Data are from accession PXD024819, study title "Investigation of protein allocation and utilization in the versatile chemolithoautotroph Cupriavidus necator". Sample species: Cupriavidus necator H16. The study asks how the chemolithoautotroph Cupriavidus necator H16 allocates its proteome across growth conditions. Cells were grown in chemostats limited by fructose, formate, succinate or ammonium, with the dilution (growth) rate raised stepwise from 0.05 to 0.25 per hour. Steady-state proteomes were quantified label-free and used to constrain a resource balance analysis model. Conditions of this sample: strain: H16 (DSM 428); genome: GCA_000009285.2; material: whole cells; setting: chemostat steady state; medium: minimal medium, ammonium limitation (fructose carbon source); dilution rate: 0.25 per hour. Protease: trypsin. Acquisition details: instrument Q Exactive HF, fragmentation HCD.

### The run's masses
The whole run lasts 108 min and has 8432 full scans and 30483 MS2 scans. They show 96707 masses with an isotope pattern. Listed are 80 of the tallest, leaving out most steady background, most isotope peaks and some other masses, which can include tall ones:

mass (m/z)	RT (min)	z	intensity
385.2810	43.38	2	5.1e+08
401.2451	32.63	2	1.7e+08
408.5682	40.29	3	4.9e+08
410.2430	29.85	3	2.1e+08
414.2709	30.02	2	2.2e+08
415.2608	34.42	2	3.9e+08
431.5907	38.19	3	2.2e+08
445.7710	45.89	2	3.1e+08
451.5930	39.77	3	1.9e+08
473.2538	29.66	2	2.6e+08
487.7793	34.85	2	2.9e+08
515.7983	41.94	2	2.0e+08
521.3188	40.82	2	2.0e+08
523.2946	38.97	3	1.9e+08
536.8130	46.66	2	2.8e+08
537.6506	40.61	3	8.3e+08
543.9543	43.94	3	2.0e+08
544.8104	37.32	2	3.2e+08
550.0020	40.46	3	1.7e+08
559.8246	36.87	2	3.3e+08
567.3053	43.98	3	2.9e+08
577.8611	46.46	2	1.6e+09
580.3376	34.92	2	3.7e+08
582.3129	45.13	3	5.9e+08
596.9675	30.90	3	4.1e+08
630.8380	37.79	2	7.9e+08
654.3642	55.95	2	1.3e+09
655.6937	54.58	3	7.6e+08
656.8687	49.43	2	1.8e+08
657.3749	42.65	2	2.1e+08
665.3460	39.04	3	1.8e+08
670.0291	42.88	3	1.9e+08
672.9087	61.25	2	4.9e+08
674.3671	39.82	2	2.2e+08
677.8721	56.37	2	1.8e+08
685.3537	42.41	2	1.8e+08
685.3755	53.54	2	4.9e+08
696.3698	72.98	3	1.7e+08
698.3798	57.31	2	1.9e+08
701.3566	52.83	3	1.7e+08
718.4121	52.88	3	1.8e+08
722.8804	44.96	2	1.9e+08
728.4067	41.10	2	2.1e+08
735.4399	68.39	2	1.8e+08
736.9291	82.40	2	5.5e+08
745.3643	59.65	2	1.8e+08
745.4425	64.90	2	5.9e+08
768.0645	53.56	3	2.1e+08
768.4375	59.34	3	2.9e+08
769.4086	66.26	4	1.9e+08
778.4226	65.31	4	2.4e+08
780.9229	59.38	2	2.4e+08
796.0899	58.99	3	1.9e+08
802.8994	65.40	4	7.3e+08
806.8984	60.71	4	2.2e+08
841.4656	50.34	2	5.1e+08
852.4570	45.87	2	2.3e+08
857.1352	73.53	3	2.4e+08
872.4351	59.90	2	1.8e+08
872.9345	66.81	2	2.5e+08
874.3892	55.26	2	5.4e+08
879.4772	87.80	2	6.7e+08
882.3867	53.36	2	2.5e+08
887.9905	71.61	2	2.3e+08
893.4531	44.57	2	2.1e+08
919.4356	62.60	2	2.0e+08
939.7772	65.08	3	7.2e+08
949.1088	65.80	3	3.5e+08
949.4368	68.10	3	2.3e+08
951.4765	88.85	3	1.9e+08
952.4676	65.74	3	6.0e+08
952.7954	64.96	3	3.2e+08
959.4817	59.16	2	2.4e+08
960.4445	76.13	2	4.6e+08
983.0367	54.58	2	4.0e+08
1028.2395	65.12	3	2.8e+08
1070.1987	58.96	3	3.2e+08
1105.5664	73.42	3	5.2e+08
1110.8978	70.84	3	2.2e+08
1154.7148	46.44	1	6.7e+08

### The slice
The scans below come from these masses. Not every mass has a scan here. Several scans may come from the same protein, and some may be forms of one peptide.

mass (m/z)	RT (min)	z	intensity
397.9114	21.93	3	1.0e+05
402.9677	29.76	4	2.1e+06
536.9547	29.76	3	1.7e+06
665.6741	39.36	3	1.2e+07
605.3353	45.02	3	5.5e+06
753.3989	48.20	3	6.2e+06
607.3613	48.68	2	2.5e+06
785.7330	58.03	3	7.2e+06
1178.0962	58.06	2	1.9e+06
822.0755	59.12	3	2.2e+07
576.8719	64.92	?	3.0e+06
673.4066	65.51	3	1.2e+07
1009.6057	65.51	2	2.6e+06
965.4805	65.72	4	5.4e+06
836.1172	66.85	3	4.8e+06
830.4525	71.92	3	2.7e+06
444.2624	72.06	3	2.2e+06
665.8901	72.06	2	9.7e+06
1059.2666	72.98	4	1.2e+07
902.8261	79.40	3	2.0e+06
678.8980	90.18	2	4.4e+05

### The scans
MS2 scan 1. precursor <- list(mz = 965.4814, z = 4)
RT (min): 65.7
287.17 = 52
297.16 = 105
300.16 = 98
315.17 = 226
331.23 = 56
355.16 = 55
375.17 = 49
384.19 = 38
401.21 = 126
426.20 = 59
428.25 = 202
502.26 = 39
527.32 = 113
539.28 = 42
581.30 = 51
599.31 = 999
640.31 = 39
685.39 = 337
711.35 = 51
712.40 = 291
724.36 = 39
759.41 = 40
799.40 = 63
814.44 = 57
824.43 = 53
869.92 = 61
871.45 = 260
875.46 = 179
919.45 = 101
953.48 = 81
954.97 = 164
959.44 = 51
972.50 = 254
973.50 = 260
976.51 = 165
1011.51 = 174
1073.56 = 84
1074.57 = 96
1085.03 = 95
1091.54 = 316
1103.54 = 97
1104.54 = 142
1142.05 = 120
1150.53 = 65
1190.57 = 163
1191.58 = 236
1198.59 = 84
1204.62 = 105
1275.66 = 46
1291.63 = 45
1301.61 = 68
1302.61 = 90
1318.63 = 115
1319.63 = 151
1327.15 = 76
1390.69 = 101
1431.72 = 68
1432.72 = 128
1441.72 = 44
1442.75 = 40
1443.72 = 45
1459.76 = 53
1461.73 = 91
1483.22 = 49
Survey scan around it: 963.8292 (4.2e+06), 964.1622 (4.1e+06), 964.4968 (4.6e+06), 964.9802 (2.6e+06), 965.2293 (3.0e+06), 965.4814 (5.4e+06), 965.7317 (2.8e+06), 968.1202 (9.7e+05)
Potential peptides: unassigned

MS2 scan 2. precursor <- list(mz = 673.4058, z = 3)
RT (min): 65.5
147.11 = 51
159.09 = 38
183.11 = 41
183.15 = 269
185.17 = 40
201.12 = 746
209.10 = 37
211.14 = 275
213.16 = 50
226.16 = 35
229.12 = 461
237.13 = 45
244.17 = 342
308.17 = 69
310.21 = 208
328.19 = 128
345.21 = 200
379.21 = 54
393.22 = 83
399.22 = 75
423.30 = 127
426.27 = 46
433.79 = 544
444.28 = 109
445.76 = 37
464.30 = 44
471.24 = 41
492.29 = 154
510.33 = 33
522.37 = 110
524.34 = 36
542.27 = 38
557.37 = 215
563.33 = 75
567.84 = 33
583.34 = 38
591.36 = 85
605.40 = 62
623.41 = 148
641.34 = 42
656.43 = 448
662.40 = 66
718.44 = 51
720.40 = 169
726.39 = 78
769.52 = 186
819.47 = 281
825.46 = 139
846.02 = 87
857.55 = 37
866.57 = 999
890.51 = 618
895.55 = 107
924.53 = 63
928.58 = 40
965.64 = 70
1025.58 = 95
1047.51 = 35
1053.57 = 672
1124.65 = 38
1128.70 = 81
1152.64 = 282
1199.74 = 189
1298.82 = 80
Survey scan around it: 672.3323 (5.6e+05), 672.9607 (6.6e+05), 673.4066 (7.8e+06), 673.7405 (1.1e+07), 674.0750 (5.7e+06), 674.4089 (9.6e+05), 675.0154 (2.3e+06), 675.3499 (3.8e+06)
Potential peptides:
1. DLVAIAHVAYVPLVIVTPK (firm)
From: Probable extra-cytoplasmic solute receptor (H16_B2439, Q0JYF3)
Interpreted peaks: y1 +K (147.11), y2 +P (244.17), y3 +T (345.21), y4 +V (444.28), y5 +I (557.37), y6 +V (656.43), y7 +L (769.52), y8 +P (866.57), y8++ (433.79), y9 +V (965.64), y10 +Y (1128.70), y11 +A (1199.74), y12 +V (1298.82), y13++ +H (718.44), y16++ +AIA (846.02), y17++ +V (895.55), b2 +DL (229.12), b3 +V (328.19), b4 +A (399.22), b6 +IA (583.34), b7 +H (720.40), b8 +V (819.47), b9 +A (890.51), b9++ (445.76), b10 +Y (1053.57), b11 +V (1152.64), y2-H2O (226.16), y4-H2O (426.27), a2 (201.12), a10 (1025.58), a11 (1124.65), PL-CO internal (183.15), LV-CO internal (185.17), AH internal (209.10), PL internal (211.14), LV internal (213.16), HV internal (237.13), AHV internal (308.17), VPL internal (310.21), AHVA internal (379.21), AIAH internal (393.22), PLVI internal (423.30), HVAY internal (471.24), PLVIV internal (522.37), PLVIVT internal (623.41)

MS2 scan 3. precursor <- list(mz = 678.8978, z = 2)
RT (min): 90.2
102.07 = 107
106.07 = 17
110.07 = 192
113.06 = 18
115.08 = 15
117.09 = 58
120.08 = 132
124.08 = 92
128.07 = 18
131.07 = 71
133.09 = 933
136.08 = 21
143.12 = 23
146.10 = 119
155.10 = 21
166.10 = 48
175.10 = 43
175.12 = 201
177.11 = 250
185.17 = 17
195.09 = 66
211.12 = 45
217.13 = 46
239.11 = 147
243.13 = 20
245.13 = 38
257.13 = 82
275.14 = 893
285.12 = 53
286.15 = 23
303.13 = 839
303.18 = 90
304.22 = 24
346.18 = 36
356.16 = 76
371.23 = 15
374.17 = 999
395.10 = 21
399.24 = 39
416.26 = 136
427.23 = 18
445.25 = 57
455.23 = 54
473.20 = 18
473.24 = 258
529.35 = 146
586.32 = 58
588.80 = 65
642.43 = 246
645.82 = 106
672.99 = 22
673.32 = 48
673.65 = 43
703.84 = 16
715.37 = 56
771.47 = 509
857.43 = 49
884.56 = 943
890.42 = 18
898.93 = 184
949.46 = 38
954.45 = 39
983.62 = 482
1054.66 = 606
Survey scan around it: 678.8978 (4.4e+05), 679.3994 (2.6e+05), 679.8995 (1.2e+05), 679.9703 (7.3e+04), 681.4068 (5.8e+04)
Potential peptides:
1. [Delta:H(2)C(2)]-EFAVLELLLQR (good)
From: Response regulator transcription factor (phhR, Q0K5I4)
Interpreted peaks: y1 +R (175.12), y2 +Q (303.18), y3 +L (416.26), y4 +L (529.35), y5 +L (642.43), y6 +E (771.47), y7 +L (884.56), y8 +V (983.62), y9 +A (1054.66), b2 +[Delta:H(2)C(2)]-EF (303.13), b3 +A (374.17), b4 +V (473.24), b5 +L (586.32), b6 +E (715.37), y2-NH3 (286.15), y3-NH3 (399.24), b2-H2O (285.12), b3-H2O (356.16), b4-H2O (455.23), a1 (128.07), a2 (275.14), a3 (346.18), a4 (445.25), LE internal (243.13), immonium F (120.08)

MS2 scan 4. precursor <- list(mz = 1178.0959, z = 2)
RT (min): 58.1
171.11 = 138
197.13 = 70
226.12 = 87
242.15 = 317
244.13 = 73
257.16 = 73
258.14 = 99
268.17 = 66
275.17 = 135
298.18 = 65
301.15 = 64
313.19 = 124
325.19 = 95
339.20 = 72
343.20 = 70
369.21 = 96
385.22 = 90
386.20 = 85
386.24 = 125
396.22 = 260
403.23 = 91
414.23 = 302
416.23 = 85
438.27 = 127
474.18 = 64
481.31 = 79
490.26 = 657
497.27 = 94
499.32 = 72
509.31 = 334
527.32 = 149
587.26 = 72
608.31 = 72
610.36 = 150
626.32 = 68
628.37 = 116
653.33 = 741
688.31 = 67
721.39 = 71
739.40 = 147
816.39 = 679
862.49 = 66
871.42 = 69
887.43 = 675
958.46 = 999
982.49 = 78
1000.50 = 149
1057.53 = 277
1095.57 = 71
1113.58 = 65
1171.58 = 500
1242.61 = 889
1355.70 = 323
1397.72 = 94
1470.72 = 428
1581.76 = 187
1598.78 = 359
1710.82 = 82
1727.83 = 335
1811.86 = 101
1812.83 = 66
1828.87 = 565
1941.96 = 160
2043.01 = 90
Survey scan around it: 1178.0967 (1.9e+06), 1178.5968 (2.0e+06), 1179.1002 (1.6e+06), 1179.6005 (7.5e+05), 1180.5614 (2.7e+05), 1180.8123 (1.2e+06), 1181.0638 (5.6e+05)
Potential peptides:
1. GIAATLTEQDIANVAAYYSQQK (firm)
From: Cytochrome c (H16_A1120, Q0KCL0)
Interpreted peaks: y2 +QK (275.17), y3 +Q (403.23), y4 +S (490.26), y5 +Y (653.33), y6 +Y (816.39), y7 +A (887.43), y8 +A (958.46), y9 +V (1057.53), y10 +N (1171.58), y11 +A (1242.61), y12 +I (1355.70), y13 +D (1470.72), y14 +Q (1598.78), y15 +E (1727.83), y16 +T (1828.87), y17 +L (1941.96), y18 +T (2043.01), b2 +GI (171.11), b3 +A (242.15), b4 +A (313.19), b5 +T (414.23), b6 +L (527.32), b7 +T (628.37), b10 +EQD (1000.50), b11 +I (1113.58), b14 +ANV (1397.72), y2-H2O (257.16), y2-NH3 (258.14), y3-H2O (385.22), y3-NH3 (386.20), y14-NH3 (1581.76), y16-NH3 (1811.86), b5-H2O (396.22), b6-H2O (509.31), b7-H2O (610.36), b8-H2O (739.40), b10-H2O (982.49), b11-H2O (1095.57), a5 (386.24), a6 (499.32), AAT-H2O internal (226.12), AAT internal (244.13), TEQD internal (474.18)

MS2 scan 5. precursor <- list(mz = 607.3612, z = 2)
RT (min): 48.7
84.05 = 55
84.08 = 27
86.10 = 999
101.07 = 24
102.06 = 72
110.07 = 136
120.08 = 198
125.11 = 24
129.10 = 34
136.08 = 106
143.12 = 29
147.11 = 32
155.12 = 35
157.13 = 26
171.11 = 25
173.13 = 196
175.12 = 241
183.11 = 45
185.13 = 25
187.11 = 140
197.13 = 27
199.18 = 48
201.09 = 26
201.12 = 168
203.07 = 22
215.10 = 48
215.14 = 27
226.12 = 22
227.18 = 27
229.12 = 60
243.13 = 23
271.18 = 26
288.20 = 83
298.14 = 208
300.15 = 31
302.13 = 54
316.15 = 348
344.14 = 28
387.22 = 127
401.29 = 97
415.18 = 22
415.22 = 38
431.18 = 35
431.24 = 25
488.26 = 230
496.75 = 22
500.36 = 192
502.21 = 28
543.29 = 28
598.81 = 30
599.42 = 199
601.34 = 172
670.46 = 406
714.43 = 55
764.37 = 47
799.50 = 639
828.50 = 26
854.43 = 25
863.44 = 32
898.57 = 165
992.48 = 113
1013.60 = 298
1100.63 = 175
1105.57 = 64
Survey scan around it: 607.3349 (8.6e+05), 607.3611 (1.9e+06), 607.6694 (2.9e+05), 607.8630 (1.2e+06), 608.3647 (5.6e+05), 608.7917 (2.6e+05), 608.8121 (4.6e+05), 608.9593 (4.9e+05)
Potential peptides:
1. LSDVEAVVLIR (firm)
From: D-2-hydroxyacid dehydrogenase family protein (serA1, Q0K5F3)
Interpreted peaks: y1 +R (175.12), y2 +I (288.20), y3 +L (401.29), y4 +V (500.36), y5 +V (599.42), y6 +A (670.46), y7 +E (799.50), y8 +V (898.57), y9 +D (1013.60), y10 +S (1100.63), b2 +LS (201.12), b3 +D (316.15), b4 +V (415.22), y2-NH3 (271.18), b2-H2O (183.11), b3-H2O (298.14), a2 (173.13), a4 (387.22), AV-CO internal (143.12), AV internal (171.11), DV-CO internal (187.11), LI-CO internal (199.18), EA internal (201.09), SD internal (203.07), DV internal (215.10), LI internal (227.18), VE internal (229.12), VEA internal (300.15), SDV internal (302.13), DVE internal (344.14), DVEA internal (415.18), SDVE internal (431.18), immonium E-H2O (84.05), immonium L/I (86.10), immonium E (102.06)
Probable co-eluting peptide: FYRPAEVELLIGNAAR/3 at m/z 607.00, with y4 (431.24), y5 (488.26), y6 (601.34), y7 (714.43), b6 (764.37), b7 (863.44), b8 (992.48), b9 (1105.57)

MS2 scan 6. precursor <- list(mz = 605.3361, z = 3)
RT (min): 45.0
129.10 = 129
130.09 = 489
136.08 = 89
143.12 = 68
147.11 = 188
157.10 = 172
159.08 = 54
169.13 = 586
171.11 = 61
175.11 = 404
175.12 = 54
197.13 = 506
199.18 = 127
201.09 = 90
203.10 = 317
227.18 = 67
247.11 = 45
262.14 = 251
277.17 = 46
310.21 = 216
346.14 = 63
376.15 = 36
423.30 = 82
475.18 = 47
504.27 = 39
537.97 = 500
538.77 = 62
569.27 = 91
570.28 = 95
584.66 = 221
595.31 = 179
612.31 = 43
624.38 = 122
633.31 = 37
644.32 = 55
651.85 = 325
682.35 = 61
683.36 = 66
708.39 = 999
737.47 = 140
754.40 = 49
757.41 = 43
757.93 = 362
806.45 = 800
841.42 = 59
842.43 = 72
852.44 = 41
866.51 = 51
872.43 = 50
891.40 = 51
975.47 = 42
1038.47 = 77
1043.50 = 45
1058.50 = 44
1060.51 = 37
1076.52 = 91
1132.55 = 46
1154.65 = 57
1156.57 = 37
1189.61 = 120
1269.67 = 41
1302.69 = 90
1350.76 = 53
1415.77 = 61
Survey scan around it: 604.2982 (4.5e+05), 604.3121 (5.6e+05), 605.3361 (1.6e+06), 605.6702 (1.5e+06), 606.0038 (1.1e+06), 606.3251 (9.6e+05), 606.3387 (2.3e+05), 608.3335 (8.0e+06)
Potential peptides:
1. TTPVIILTARDELEDK (firm)
From: Response regulator transcription factor (phhR, Q0K5I4)
Interpreted peaks: y1 +K (147.11), y2 +D (262.14), y4 +LE (504.27), y5 +E (633.31), y8 +ARD (975.47), y9 +T (1076.52), y9++ (538.77), y10 +L (1189.61), y10++ (595.31), y11 +I (1302.69), y11++ (651.85), y12 +I (1415.77), y12++ (708.39), y13++ +V (757.93), y14++ +P (806.45), y14+++ (537.97), b2 +TT (203.10), y1-H2O (129.10), y1-NH3 (130.09), a2 (175.11), PV-CO internal (169.13), PV internal (197.13), II-CO internal (199.18), II internal (227.18), PVI internal (310.21), PVII internal (423.30)

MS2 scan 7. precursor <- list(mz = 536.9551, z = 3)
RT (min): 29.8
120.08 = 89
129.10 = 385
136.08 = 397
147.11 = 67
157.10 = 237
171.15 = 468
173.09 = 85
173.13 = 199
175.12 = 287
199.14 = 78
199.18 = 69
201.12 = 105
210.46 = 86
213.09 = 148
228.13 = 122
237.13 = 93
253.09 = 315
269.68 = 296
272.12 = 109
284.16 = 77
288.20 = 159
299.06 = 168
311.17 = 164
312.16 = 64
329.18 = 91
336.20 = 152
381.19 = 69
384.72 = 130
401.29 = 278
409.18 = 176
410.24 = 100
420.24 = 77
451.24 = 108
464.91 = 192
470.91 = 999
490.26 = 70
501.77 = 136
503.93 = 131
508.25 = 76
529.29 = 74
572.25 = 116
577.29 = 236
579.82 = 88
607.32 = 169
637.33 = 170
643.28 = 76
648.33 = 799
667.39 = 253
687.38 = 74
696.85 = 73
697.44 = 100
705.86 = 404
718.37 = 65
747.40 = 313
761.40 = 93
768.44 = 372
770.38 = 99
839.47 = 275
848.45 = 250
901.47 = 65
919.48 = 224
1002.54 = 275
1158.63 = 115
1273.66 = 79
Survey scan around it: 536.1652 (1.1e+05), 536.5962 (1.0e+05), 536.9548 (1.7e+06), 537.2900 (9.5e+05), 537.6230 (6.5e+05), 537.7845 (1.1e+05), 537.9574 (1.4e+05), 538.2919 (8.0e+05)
Potential peptides:
1. VVHDGVYATEHLLR (firm)
From: Response regulator transcription factor (phhR, Q0K5I4)
Interpreted peaks: y1 +R (175.12), y2 +L (288.20), y3 +L (401.29), y4++ +H (269.68), y5 +E (667.39), y6 +T (768.44), y6++ (384.72), y7 +A (839.47), y7++ (420.24), y8 +Y (1002.54), y8++ (501.77), y10 +GV (1158.63), y10++ (579.82), y11 +D (1273.66), y11++ (637.33), y12++ +H (705.86), y12+++ (470.91), y13+++ +V (503.93), b2 +VV (199.14), b3 +H (336.20), b5 +DG (508.25), b6 +V (607.32), b7 +Y (770.38), y12-H2O++ (696.85), a2 (171.15), GV-CO internal (129.10), GV internal (157.10), AT internal (173.09), VH internal (237.13), HD internal (253.09), DGV internal (272.12), VHDG internal (409.18), immonium Y (136.08)

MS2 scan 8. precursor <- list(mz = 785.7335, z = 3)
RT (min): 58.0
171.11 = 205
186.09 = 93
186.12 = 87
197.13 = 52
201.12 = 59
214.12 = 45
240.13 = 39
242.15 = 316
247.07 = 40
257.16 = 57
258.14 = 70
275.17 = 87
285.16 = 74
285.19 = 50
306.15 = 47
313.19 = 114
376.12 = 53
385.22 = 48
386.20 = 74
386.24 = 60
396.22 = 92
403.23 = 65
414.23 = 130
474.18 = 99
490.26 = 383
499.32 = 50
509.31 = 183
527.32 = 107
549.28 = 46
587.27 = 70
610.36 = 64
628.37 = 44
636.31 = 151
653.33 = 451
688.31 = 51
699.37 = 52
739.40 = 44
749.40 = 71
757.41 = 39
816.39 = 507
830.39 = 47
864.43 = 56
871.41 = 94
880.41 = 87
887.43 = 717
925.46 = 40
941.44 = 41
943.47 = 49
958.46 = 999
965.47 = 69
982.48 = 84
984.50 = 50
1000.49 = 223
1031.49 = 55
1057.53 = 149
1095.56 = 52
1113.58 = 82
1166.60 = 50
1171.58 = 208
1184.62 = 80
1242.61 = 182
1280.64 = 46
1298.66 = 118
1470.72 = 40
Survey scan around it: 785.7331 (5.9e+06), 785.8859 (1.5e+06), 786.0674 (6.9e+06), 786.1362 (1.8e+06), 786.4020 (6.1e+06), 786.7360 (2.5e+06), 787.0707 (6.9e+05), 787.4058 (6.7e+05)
Same neutral mass as scan 4, in a different charge state and at about the same time. Shared peaks include scan 4's y5, y6, y7, y8, y9, y10, y11 and y13.
Potential peptides:
1. GIAATLTEQDIANVAAYYSQQK (firm)
From: Cytochrome c (H16_A1120, Q0KCL0)
Interpreted peaks: y2 +QK (275.17), y3 +Q (403.23), y4 +S (490.26), y5 +Y (653.33), y6 +Y (816.39), y7 +A (887.43), y8 +A (958.46), y9 +V (1057.53), y10 +N (1171.58), y11 +A (1242.61), y13 +DI (1470.72), b2 +GI (171.11), b3 +A (242.15), b4 +A (313.19), b5 +T (414.23), b6 +L (527.32), b7 +T (628.37), b8 +E (757.41), b10 +QD (1000.49), b11 +I (1113.58), b12 +A (1184.62), b13 +N (1298.66), y2-H2O (257.16), y2-NH3 (258.14), y3-H2O (385.22), y3-NH3 (386.20), y8-NH3 (941.44), b5-H2O (396.22), b6-H2O (509.31), b7-H2O (610.36), b8-H2O (739.40), b10-H2O (982.48), b11-H2O (1095.56), b12-H2O (1166.60), b13-H2O (1280.64), a4 (285.19), a5 (386.24), a6 (499.32), AN internal (186.09), NV-CO internal (186.12), NV internal (214.12), ANV internal (285.16), AAY internal (306.15), TEQD internal (474.18)
Probable co-eluting peptide: MDELGVTNHPNLHLVEFDLTDLSTC[Carbamidomethyl]IR/4 at m/z 785.64, with b2 (247.07), b3 (376.12), y4 (549.28), y5 (636.31), y6 (749.40), y7 (864.43), y8 (965.47)

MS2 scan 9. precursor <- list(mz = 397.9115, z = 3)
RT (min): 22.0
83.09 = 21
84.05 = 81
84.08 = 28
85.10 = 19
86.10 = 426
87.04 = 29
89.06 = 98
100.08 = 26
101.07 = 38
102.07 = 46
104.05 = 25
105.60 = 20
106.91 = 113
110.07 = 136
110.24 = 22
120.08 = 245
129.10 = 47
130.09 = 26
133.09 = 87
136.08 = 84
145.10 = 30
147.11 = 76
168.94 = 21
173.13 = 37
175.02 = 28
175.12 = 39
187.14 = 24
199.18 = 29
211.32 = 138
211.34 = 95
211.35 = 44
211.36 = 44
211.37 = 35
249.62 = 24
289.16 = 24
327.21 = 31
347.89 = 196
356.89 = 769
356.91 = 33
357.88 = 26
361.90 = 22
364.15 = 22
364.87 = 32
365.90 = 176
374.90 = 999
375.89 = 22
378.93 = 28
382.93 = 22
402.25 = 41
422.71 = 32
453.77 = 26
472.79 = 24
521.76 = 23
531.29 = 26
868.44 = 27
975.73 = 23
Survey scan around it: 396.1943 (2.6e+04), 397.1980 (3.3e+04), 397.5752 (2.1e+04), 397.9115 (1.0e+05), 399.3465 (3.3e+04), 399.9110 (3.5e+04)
Potential peptides: no confident match

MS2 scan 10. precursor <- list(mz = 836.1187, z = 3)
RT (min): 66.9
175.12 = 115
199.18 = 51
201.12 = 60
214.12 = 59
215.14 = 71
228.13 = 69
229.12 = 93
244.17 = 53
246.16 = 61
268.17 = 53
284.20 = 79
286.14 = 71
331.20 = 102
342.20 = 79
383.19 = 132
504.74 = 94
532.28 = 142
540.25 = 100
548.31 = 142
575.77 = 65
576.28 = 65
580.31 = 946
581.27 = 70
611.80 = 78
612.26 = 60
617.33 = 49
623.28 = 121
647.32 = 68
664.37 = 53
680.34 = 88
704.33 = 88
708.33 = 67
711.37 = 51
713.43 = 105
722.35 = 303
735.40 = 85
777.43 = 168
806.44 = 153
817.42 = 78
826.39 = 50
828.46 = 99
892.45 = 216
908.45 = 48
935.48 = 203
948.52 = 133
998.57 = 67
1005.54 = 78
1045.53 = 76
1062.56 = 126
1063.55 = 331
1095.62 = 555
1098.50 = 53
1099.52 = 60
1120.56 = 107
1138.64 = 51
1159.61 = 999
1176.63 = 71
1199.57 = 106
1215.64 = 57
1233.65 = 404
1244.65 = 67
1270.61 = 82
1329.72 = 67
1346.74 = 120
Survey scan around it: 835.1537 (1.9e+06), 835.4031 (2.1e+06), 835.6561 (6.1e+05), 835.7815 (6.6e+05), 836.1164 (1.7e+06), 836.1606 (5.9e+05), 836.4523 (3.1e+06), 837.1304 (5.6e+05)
Potential peptides:
1. EQHDLVILDLGLPGIDGM[Oxidation]TLLAR at M+1 (firm)
From: Response regulator transcription factor (phhR, Q0K5I4)
Interpreted peaks: y1 +R (175.12), y2 +A (246.16), y7 (777.43), y8 +D (892.45), y9 +I (1005.54), y10 +G (1062.56), y11 +P (1159.61), y11++ (580.31), y13 +GL (1329.72), b5 (623.28), b6 +V (722.35), b8 +IL (948.52), b9 +D (1063.55), b9++ (532.28), b10 +L (1176.63), b11 +G (1233.65), b11++ (617.33), b12 +L (1346.74), y7-CH4SO (713.43), y8-CH4SO (828.46), y10-CH4SO (998.57), y11-CH4SO (1095.62), y11-CH4SO++ (548.31), b6-H2O (704.33), b7-H2O (817.42), b9-H2O (1045.53), b11-H2O (1215.64), DL-CO internal (201.12), TL internal (215.14), DL internal (229.12), GLP internal (268.17), LGL internal (284.20), DLG internal (286.14), ILD internal (342.20), PGID internal (383.19)

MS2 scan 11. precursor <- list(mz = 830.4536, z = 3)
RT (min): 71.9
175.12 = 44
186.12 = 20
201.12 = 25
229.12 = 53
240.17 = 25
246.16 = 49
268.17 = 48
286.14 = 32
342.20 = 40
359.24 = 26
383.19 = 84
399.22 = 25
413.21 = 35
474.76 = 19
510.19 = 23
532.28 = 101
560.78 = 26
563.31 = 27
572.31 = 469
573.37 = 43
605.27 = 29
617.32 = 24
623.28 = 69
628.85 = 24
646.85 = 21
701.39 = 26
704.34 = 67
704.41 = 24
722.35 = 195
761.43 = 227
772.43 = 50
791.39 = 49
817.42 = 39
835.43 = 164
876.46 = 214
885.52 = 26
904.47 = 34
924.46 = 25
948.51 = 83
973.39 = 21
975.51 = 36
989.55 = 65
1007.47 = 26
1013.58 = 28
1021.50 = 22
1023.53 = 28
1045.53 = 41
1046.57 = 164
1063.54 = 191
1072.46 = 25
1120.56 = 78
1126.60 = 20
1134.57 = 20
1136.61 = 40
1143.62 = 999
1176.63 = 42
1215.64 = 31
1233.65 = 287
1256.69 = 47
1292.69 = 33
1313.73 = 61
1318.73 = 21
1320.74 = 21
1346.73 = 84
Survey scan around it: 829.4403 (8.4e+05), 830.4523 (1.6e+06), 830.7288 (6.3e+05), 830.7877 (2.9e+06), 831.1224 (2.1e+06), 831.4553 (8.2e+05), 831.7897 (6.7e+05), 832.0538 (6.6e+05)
Potential peptides:
1. EQHDLVILDLGLPGIDGMTLLAR (firm)
From: Response regulator transcription factor (phhR, Q0K5I4)
Interpreted peaks: y1 +R (175.12), y2 +A (246.16), y3 +L (359.24), y5 +TL (573.37), y6 +M (704.41), y7 +G (761.43), y8 +D (876.46), y9 +I (989.55), y10 +G (1046.57), y11 +P (1143.62), y11++ (572.31), y12 +L (1256.69), y12++ (628.85), y13 +G (1313.73), b4 (510.19), b5 +L (623.28), b6 +V (722.35), b7 +I (835.43), b8 +L (948.51), b8++ (474.76), b9 +D (1063.54), b9++ (532.28), b10 +L (1176.63), b11 +G (1233.65), b11++ (617.32), b12 +L (1346.73), y11-NH3 (1126.60), y11-H2O++ (563.31), b5-H2O (605.27), b6-H2O (704.34), b7-H2O (817.42), b9-H2O (1045.53), b11-H2O (1215.64), a12 (1318.73), DL-CO internal (201.12), DL internal (229.12), GLP internal (268.17), DLG internal (286.14), ILD internal (342.20), PGID internal (383.19), LDLG internal (399.22)

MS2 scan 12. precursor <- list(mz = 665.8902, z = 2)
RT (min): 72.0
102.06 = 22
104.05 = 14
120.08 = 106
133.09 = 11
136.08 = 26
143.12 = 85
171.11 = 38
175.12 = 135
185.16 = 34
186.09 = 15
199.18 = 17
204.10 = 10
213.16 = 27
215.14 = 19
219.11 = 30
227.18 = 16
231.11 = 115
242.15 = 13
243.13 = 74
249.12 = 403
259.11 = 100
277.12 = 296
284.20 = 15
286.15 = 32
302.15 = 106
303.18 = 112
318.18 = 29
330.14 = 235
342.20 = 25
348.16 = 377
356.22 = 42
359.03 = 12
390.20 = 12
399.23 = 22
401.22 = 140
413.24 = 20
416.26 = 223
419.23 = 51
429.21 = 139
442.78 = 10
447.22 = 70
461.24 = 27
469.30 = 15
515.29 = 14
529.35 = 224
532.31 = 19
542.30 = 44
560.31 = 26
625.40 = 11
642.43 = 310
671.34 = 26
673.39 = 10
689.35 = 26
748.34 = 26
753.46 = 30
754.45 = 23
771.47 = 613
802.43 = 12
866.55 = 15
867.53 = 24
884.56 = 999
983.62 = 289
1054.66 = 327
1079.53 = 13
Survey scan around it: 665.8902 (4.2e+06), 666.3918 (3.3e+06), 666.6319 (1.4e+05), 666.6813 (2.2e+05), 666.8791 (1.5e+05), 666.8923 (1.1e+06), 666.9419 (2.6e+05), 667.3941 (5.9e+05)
Relative to scan 3, the neutral mass is about 26.02 Da lighter. Recurring here: scan 3's y2, y3, y4, y5, y6, y7, y8 and y9. Shifted by that mass: scan 3's b2 to 277.12, b3 to 348.16, b4 to 447.22, b5 to 560.31, b6 to 689.35.
Potential peptides:
1. EFAVLELLLQR (firm)
From: Response regulator transcription factor (phhR, Q0K5I4)
Interpreted peaks: y1 +R (175.12), y2 +Q (303.18), y3 +L (416.26), y4 +L (529.35), y5 +L (642.43), y6 +E (771.47), y7 +L (884.56), y7++ (442.78), y8 +V (983.62), y9 +A (1054.66), b2 +EF (277.12), b3 +A (348.16), b4 +V (447.22), b5 +L (560.31), b6 +E (689.35), b7 +L (802.43), y2-NH3 (286.15), y3-NH3 (399.23), y5-NH3 (625.40), y6-H2O (753.46), y6-NH3 (754.45), y7-H2O (866.55), y7-NH3 (867.53), b2-H2O (259.11), b3-H2O (330.14), b4-H2O (429.21), b5-H2O (542.30), b6-H2O (671.34), a1 (102.06), a2 (249.12), a4 (419.23), a5 (532.31), AV-CO internal (143.12), AV internal (171.11), VL-CO internal (185.16), LL-CO internal (199.18), VL internal (213.16), LE-CO internal (215.14), FA internal (219.11), LL internal (227.18), LQ internal (242.15), LE internal (243.13), AVL internal (284.20), FAV internal (318.18), VLE internal (342.20), LEL internal (356.22), AVLE internal (413.24), LELL internal (469.30), immonium F (120.08)

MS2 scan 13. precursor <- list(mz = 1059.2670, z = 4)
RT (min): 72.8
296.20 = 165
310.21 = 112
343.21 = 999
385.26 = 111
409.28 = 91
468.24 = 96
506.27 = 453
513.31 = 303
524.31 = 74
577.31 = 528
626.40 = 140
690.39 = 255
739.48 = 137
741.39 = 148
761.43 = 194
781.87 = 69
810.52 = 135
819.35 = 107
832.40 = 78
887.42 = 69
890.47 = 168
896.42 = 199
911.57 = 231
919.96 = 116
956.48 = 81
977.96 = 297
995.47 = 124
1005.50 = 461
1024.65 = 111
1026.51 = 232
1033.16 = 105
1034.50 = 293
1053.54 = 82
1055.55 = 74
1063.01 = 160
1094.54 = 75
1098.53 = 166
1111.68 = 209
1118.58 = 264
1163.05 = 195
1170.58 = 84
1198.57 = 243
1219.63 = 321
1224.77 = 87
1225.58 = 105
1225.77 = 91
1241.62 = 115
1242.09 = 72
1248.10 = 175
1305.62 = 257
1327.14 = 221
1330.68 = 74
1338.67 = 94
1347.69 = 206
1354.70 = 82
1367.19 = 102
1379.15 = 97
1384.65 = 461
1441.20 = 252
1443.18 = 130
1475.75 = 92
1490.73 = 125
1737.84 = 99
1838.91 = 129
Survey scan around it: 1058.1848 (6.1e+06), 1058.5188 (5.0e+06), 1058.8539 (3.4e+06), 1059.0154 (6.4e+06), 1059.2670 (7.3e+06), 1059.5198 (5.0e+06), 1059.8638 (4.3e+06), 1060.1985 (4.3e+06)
Potential peptides: unidentified

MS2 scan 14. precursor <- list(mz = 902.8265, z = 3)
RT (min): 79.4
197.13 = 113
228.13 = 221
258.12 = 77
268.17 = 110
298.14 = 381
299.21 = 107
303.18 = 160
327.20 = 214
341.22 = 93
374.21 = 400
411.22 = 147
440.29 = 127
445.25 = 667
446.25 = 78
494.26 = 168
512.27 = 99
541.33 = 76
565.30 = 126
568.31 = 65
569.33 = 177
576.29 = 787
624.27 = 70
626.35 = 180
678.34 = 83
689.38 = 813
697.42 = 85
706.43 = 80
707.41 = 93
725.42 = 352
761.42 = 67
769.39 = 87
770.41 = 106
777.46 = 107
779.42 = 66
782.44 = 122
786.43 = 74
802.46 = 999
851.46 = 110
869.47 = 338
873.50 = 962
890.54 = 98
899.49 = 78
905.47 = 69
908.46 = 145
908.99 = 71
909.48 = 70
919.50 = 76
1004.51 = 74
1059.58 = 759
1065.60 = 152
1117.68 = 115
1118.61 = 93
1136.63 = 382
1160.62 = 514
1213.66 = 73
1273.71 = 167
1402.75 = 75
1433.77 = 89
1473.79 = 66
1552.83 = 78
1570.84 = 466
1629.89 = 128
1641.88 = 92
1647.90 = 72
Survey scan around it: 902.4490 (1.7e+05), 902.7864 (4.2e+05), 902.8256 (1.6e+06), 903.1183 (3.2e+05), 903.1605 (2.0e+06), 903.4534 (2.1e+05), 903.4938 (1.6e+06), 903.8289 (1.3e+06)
Potential peptides:
1. GVAVLEGVGSPVAPAELTWALIMAAQR (firm)
From: D-2-hydroxyacid dehydrogenase family protein (serA1, Q0K5F3)
Interpreted peaks: y2 +QR (303.18), y3 +A (374.21), y4 +A (445.25), y5 +M (576.29), y6 +I (689.38), y7 +L (802.46), y8 +A (873.50), y9 +W (1059.58), y10 +T (1160.62), y11 +L (1273.71), y12 +E (1402.75), y13 +A (1473.79), y14 +P (1570.84), y15 +A (1641.88), y17++ +PV (919.50), b3 +GVA (228.13), b4 +V (327.20), b5 +L (440.29), b6 +E (569.33), b7 +G (626.35), b8 +V (725.42), b9 +G (782.44), b10 +S (869.47), b12 +PV (1065.60), b13 +A (1136.63), b16 +PAE (1433.77), b18 +LT (1647.90), y14-H2O (1552.83), b8-H2O (707.41), b10-H2O (851.46), b13-H2O (1118.61), b18-H2O (1629.89), a4 (299.21), a6 (541.33), a8 (697.42), PV internal (197.13), WA internal (258.12), PVA internal (268.17), PAE internal (298.14), PAEL internal (411.22), PAELT internal (512.27), PVAPAE internal (565.30)

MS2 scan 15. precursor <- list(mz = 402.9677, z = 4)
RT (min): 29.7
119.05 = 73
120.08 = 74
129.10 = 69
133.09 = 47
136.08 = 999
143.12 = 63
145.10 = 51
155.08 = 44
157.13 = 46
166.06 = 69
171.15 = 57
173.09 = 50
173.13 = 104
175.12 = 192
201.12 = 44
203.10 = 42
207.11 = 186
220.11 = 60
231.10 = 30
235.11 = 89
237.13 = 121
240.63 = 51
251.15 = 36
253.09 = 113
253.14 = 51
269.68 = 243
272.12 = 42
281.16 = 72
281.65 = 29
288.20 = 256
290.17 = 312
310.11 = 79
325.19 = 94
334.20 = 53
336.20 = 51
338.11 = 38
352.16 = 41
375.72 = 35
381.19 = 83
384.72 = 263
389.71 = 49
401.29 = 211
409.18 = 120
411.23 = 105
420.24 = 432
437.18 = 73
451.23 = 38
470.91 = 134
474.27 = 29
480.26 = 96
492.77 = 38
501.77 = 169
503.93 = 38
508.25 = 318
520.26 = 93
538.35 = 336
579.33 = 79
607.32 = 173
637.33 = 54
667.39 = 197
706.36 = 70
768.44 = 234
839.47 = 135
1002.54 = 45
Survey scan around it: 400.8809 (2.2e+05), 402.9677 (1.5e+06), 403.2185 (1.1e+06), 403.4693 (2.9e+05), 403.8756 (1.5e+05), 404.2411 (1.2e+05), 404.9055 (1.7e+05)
The same neutral mass as scan 7, in a different charge state and at about the same time. Recurring here: scan 7's y6++, y7, y7++, y8, y8++, y11++, y12+++ and y13+++.
Potential peptides:
1. VVHDGVYATEHLLR (firm)
From: Response regulator transcription factor (phhR, Q0K5I4)
Interpreted peaks: y1 +R (175.12), y2 +L (288.20), y3 +L (401.29), y4 +H (538.35), y4++ (269.68), y5 +E (667.39), y5++ (334.20), y6 +T (768.44), y6++ (384.72), y7 +A (839.47), y7++ (420.24), y8 +Y (1002.54), y8++ (501.77), y11++ +DGV (637.33), y12+++ +H (470.91), y13+++ +V (503.93), b3 +VVH (336.20), b4 +D (451.23), b5 +G (508.25), b6 +V (607.32), y5-H2O++ (325.19), y6-H2O++ (375.72), y7-H2O++ (411.23), y8-H2O++ (492.77), a2 (171.15), a5 (480.26), a6 (579.33), AT-CO internal (145.10), AT-H2O internal (155.08), AT internal (173.09), TE-CO internal (203.10), YA-CO internal (207.11), TE internal (231.10), YA internal (235.11), VH internal (237.13), HL internal (251.15), HD internal (253.09), DGV internal (272.12), HDG internal (310.11), VHD internal (352.16), VHDG internal (409.18), immonium Y (136.08)

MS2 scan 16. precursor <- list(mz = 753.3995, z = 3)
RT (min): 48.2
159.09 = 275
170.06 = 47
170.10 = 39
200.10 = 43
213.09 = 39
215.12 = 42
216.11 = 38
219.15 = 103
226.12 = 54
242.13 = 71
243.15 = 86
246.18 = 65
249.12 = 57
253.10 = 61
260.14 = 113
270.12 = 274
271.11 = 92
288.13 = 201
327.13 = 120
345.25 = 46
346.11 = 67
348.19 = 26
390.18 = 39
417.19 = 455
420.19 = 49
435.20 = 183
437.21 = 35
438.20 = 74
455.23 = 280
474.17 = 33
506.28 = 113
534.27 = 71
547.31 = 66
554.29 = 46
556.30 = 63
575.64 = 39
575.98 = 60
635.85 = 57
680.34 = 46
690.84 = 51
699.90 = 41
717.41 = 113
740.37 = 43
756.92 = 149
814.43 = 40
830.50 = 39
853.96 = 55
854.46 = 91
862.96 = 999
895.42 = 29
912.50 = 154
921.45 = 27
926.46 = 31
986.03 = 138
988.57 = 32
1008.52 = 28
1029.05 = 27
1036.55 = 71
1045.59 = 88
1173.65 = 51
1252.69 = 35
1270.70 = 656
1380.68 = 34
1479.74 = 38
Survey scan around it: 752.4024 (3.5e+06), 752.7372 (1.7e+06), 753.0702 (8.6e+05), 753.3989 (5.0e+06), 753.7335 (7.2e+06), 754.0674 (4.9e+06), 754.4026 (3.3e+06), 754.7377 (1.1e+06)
Potential peptides:
1. WTFVPDNKPGAGGTIGISDVVK (firm)
From: Probable extra-cytoplasmic solute receptor (H16_B2439, Q0JYF3)
Interpreted peaks: y2 +VK (246.18), y3 +V (345.25), y5 +SD (547.31), y7 +GI (717.41), y8 +I (830.50), y10 +GT (988.57), y11 +G (1045.59), y13 +GA (1173.65), y14 +P (1270.70), y14++ (635.85), y15++ +K (699.90), y16++ +N (756.92), y17++ +D (814.43), y18++ +P (862.96), y19++ +V (912.50), y20++ +F (986.03), y21++ +T (1036.55), b2 +WT (288.13), b3 +F (435.20), b4 +V (534.27), y14-H2O (1252.69), y18-H2O++ (853.96), y18-NH3++ (854.46), b2-H2O (270.12), b3-H2O (417.19), a2 (260.14), a4 (506.28), PD internal (213.09), PGA internal (226.12), NK internal (243.15), TF internal (249.12), PDN internal (327.13), TFV internal (348.19), PDNK internal (455.23), immonium W (159.09)

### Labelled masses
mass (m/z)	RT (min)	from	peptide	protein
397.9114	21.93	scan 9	not assigned	-
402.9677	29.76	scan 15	VVHDGVYATEHLLR	phhR
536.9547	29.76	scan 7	VVHDGVYATEHLLR	phhR
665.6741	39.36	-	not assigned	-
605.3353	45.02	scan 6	TTPVIILTARDELEDK	phhR
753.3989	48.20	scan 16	WTFVPDNKPGAGGTIGISDVVK	Probable extra-cytoplasmic solute receptor (Q0JYF3)
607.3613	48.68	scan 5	LSDVEAVVLIR	serA1
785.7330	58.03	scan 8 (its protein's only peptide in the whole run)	GIAATLTEQDIANVAAYYSQQK	Cytochrome c (Q0KCL0) (rests on one peptide)
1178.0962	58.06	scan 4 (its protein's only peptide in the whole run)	GIAATLTEQDIANVAAYYSQQK	Cytochrome c (Q0KCL0) (rests on one peptide)
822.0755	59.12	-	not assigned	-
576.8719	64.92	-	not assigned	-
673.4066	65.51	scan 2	DLVAIAHVAYVPLVIVTPK	Probable extra-cytoplasmic solute receptor (Q0JYF3)
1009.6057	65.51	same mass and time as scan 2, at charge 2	DLVAIAHVAYVPLVIVTPK	Probable extra-cytoplasmic solute receptor (Q0JYF3)
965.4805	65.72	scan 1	not assigned	-
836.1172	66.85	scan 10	EQHDLVILDLGLPGIDGM[Oxidation]TLLAR at M+1	phhR
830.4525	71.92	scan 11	EQHDLVILDLGLPGIDGMTLLAR	phhR
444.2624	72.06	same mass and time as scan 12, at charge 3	EFAVLELLLQR	phhR
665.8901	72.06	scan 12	EFAVLELLLQR	phhR
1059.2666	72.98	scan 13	not assigned	-
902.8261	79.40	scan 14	GVAVLEGVGSPVAPAELTWALIMAAQR	serA1
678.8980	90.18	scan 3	[Delta:H(2)C(2)]-EFAVLELLLQR	phhR

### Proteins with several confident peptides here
- Scans 2 and 16: 2 peptides of Probable extra-cytoplasmic solute receptor (H16_B2439, Q0JYF3). These scans cover residues 62-83 and 116-134 of its 325 residues.
- Scans 3, 6, 7, 10, 11, 12 and 15: 4 peptides of Response regulator transcription factor (phhR, Q0K5I4). These scans cover residues 29-65, 72-87 and 157-167 of its 234 residues.
- Scans 5 and 14: 2 peptides of D-2-hydroxyacid dehydrogenase family protein (serA1, Q0K5F3). These scans cover residues 44-54 and 96-122 of its 341 residues.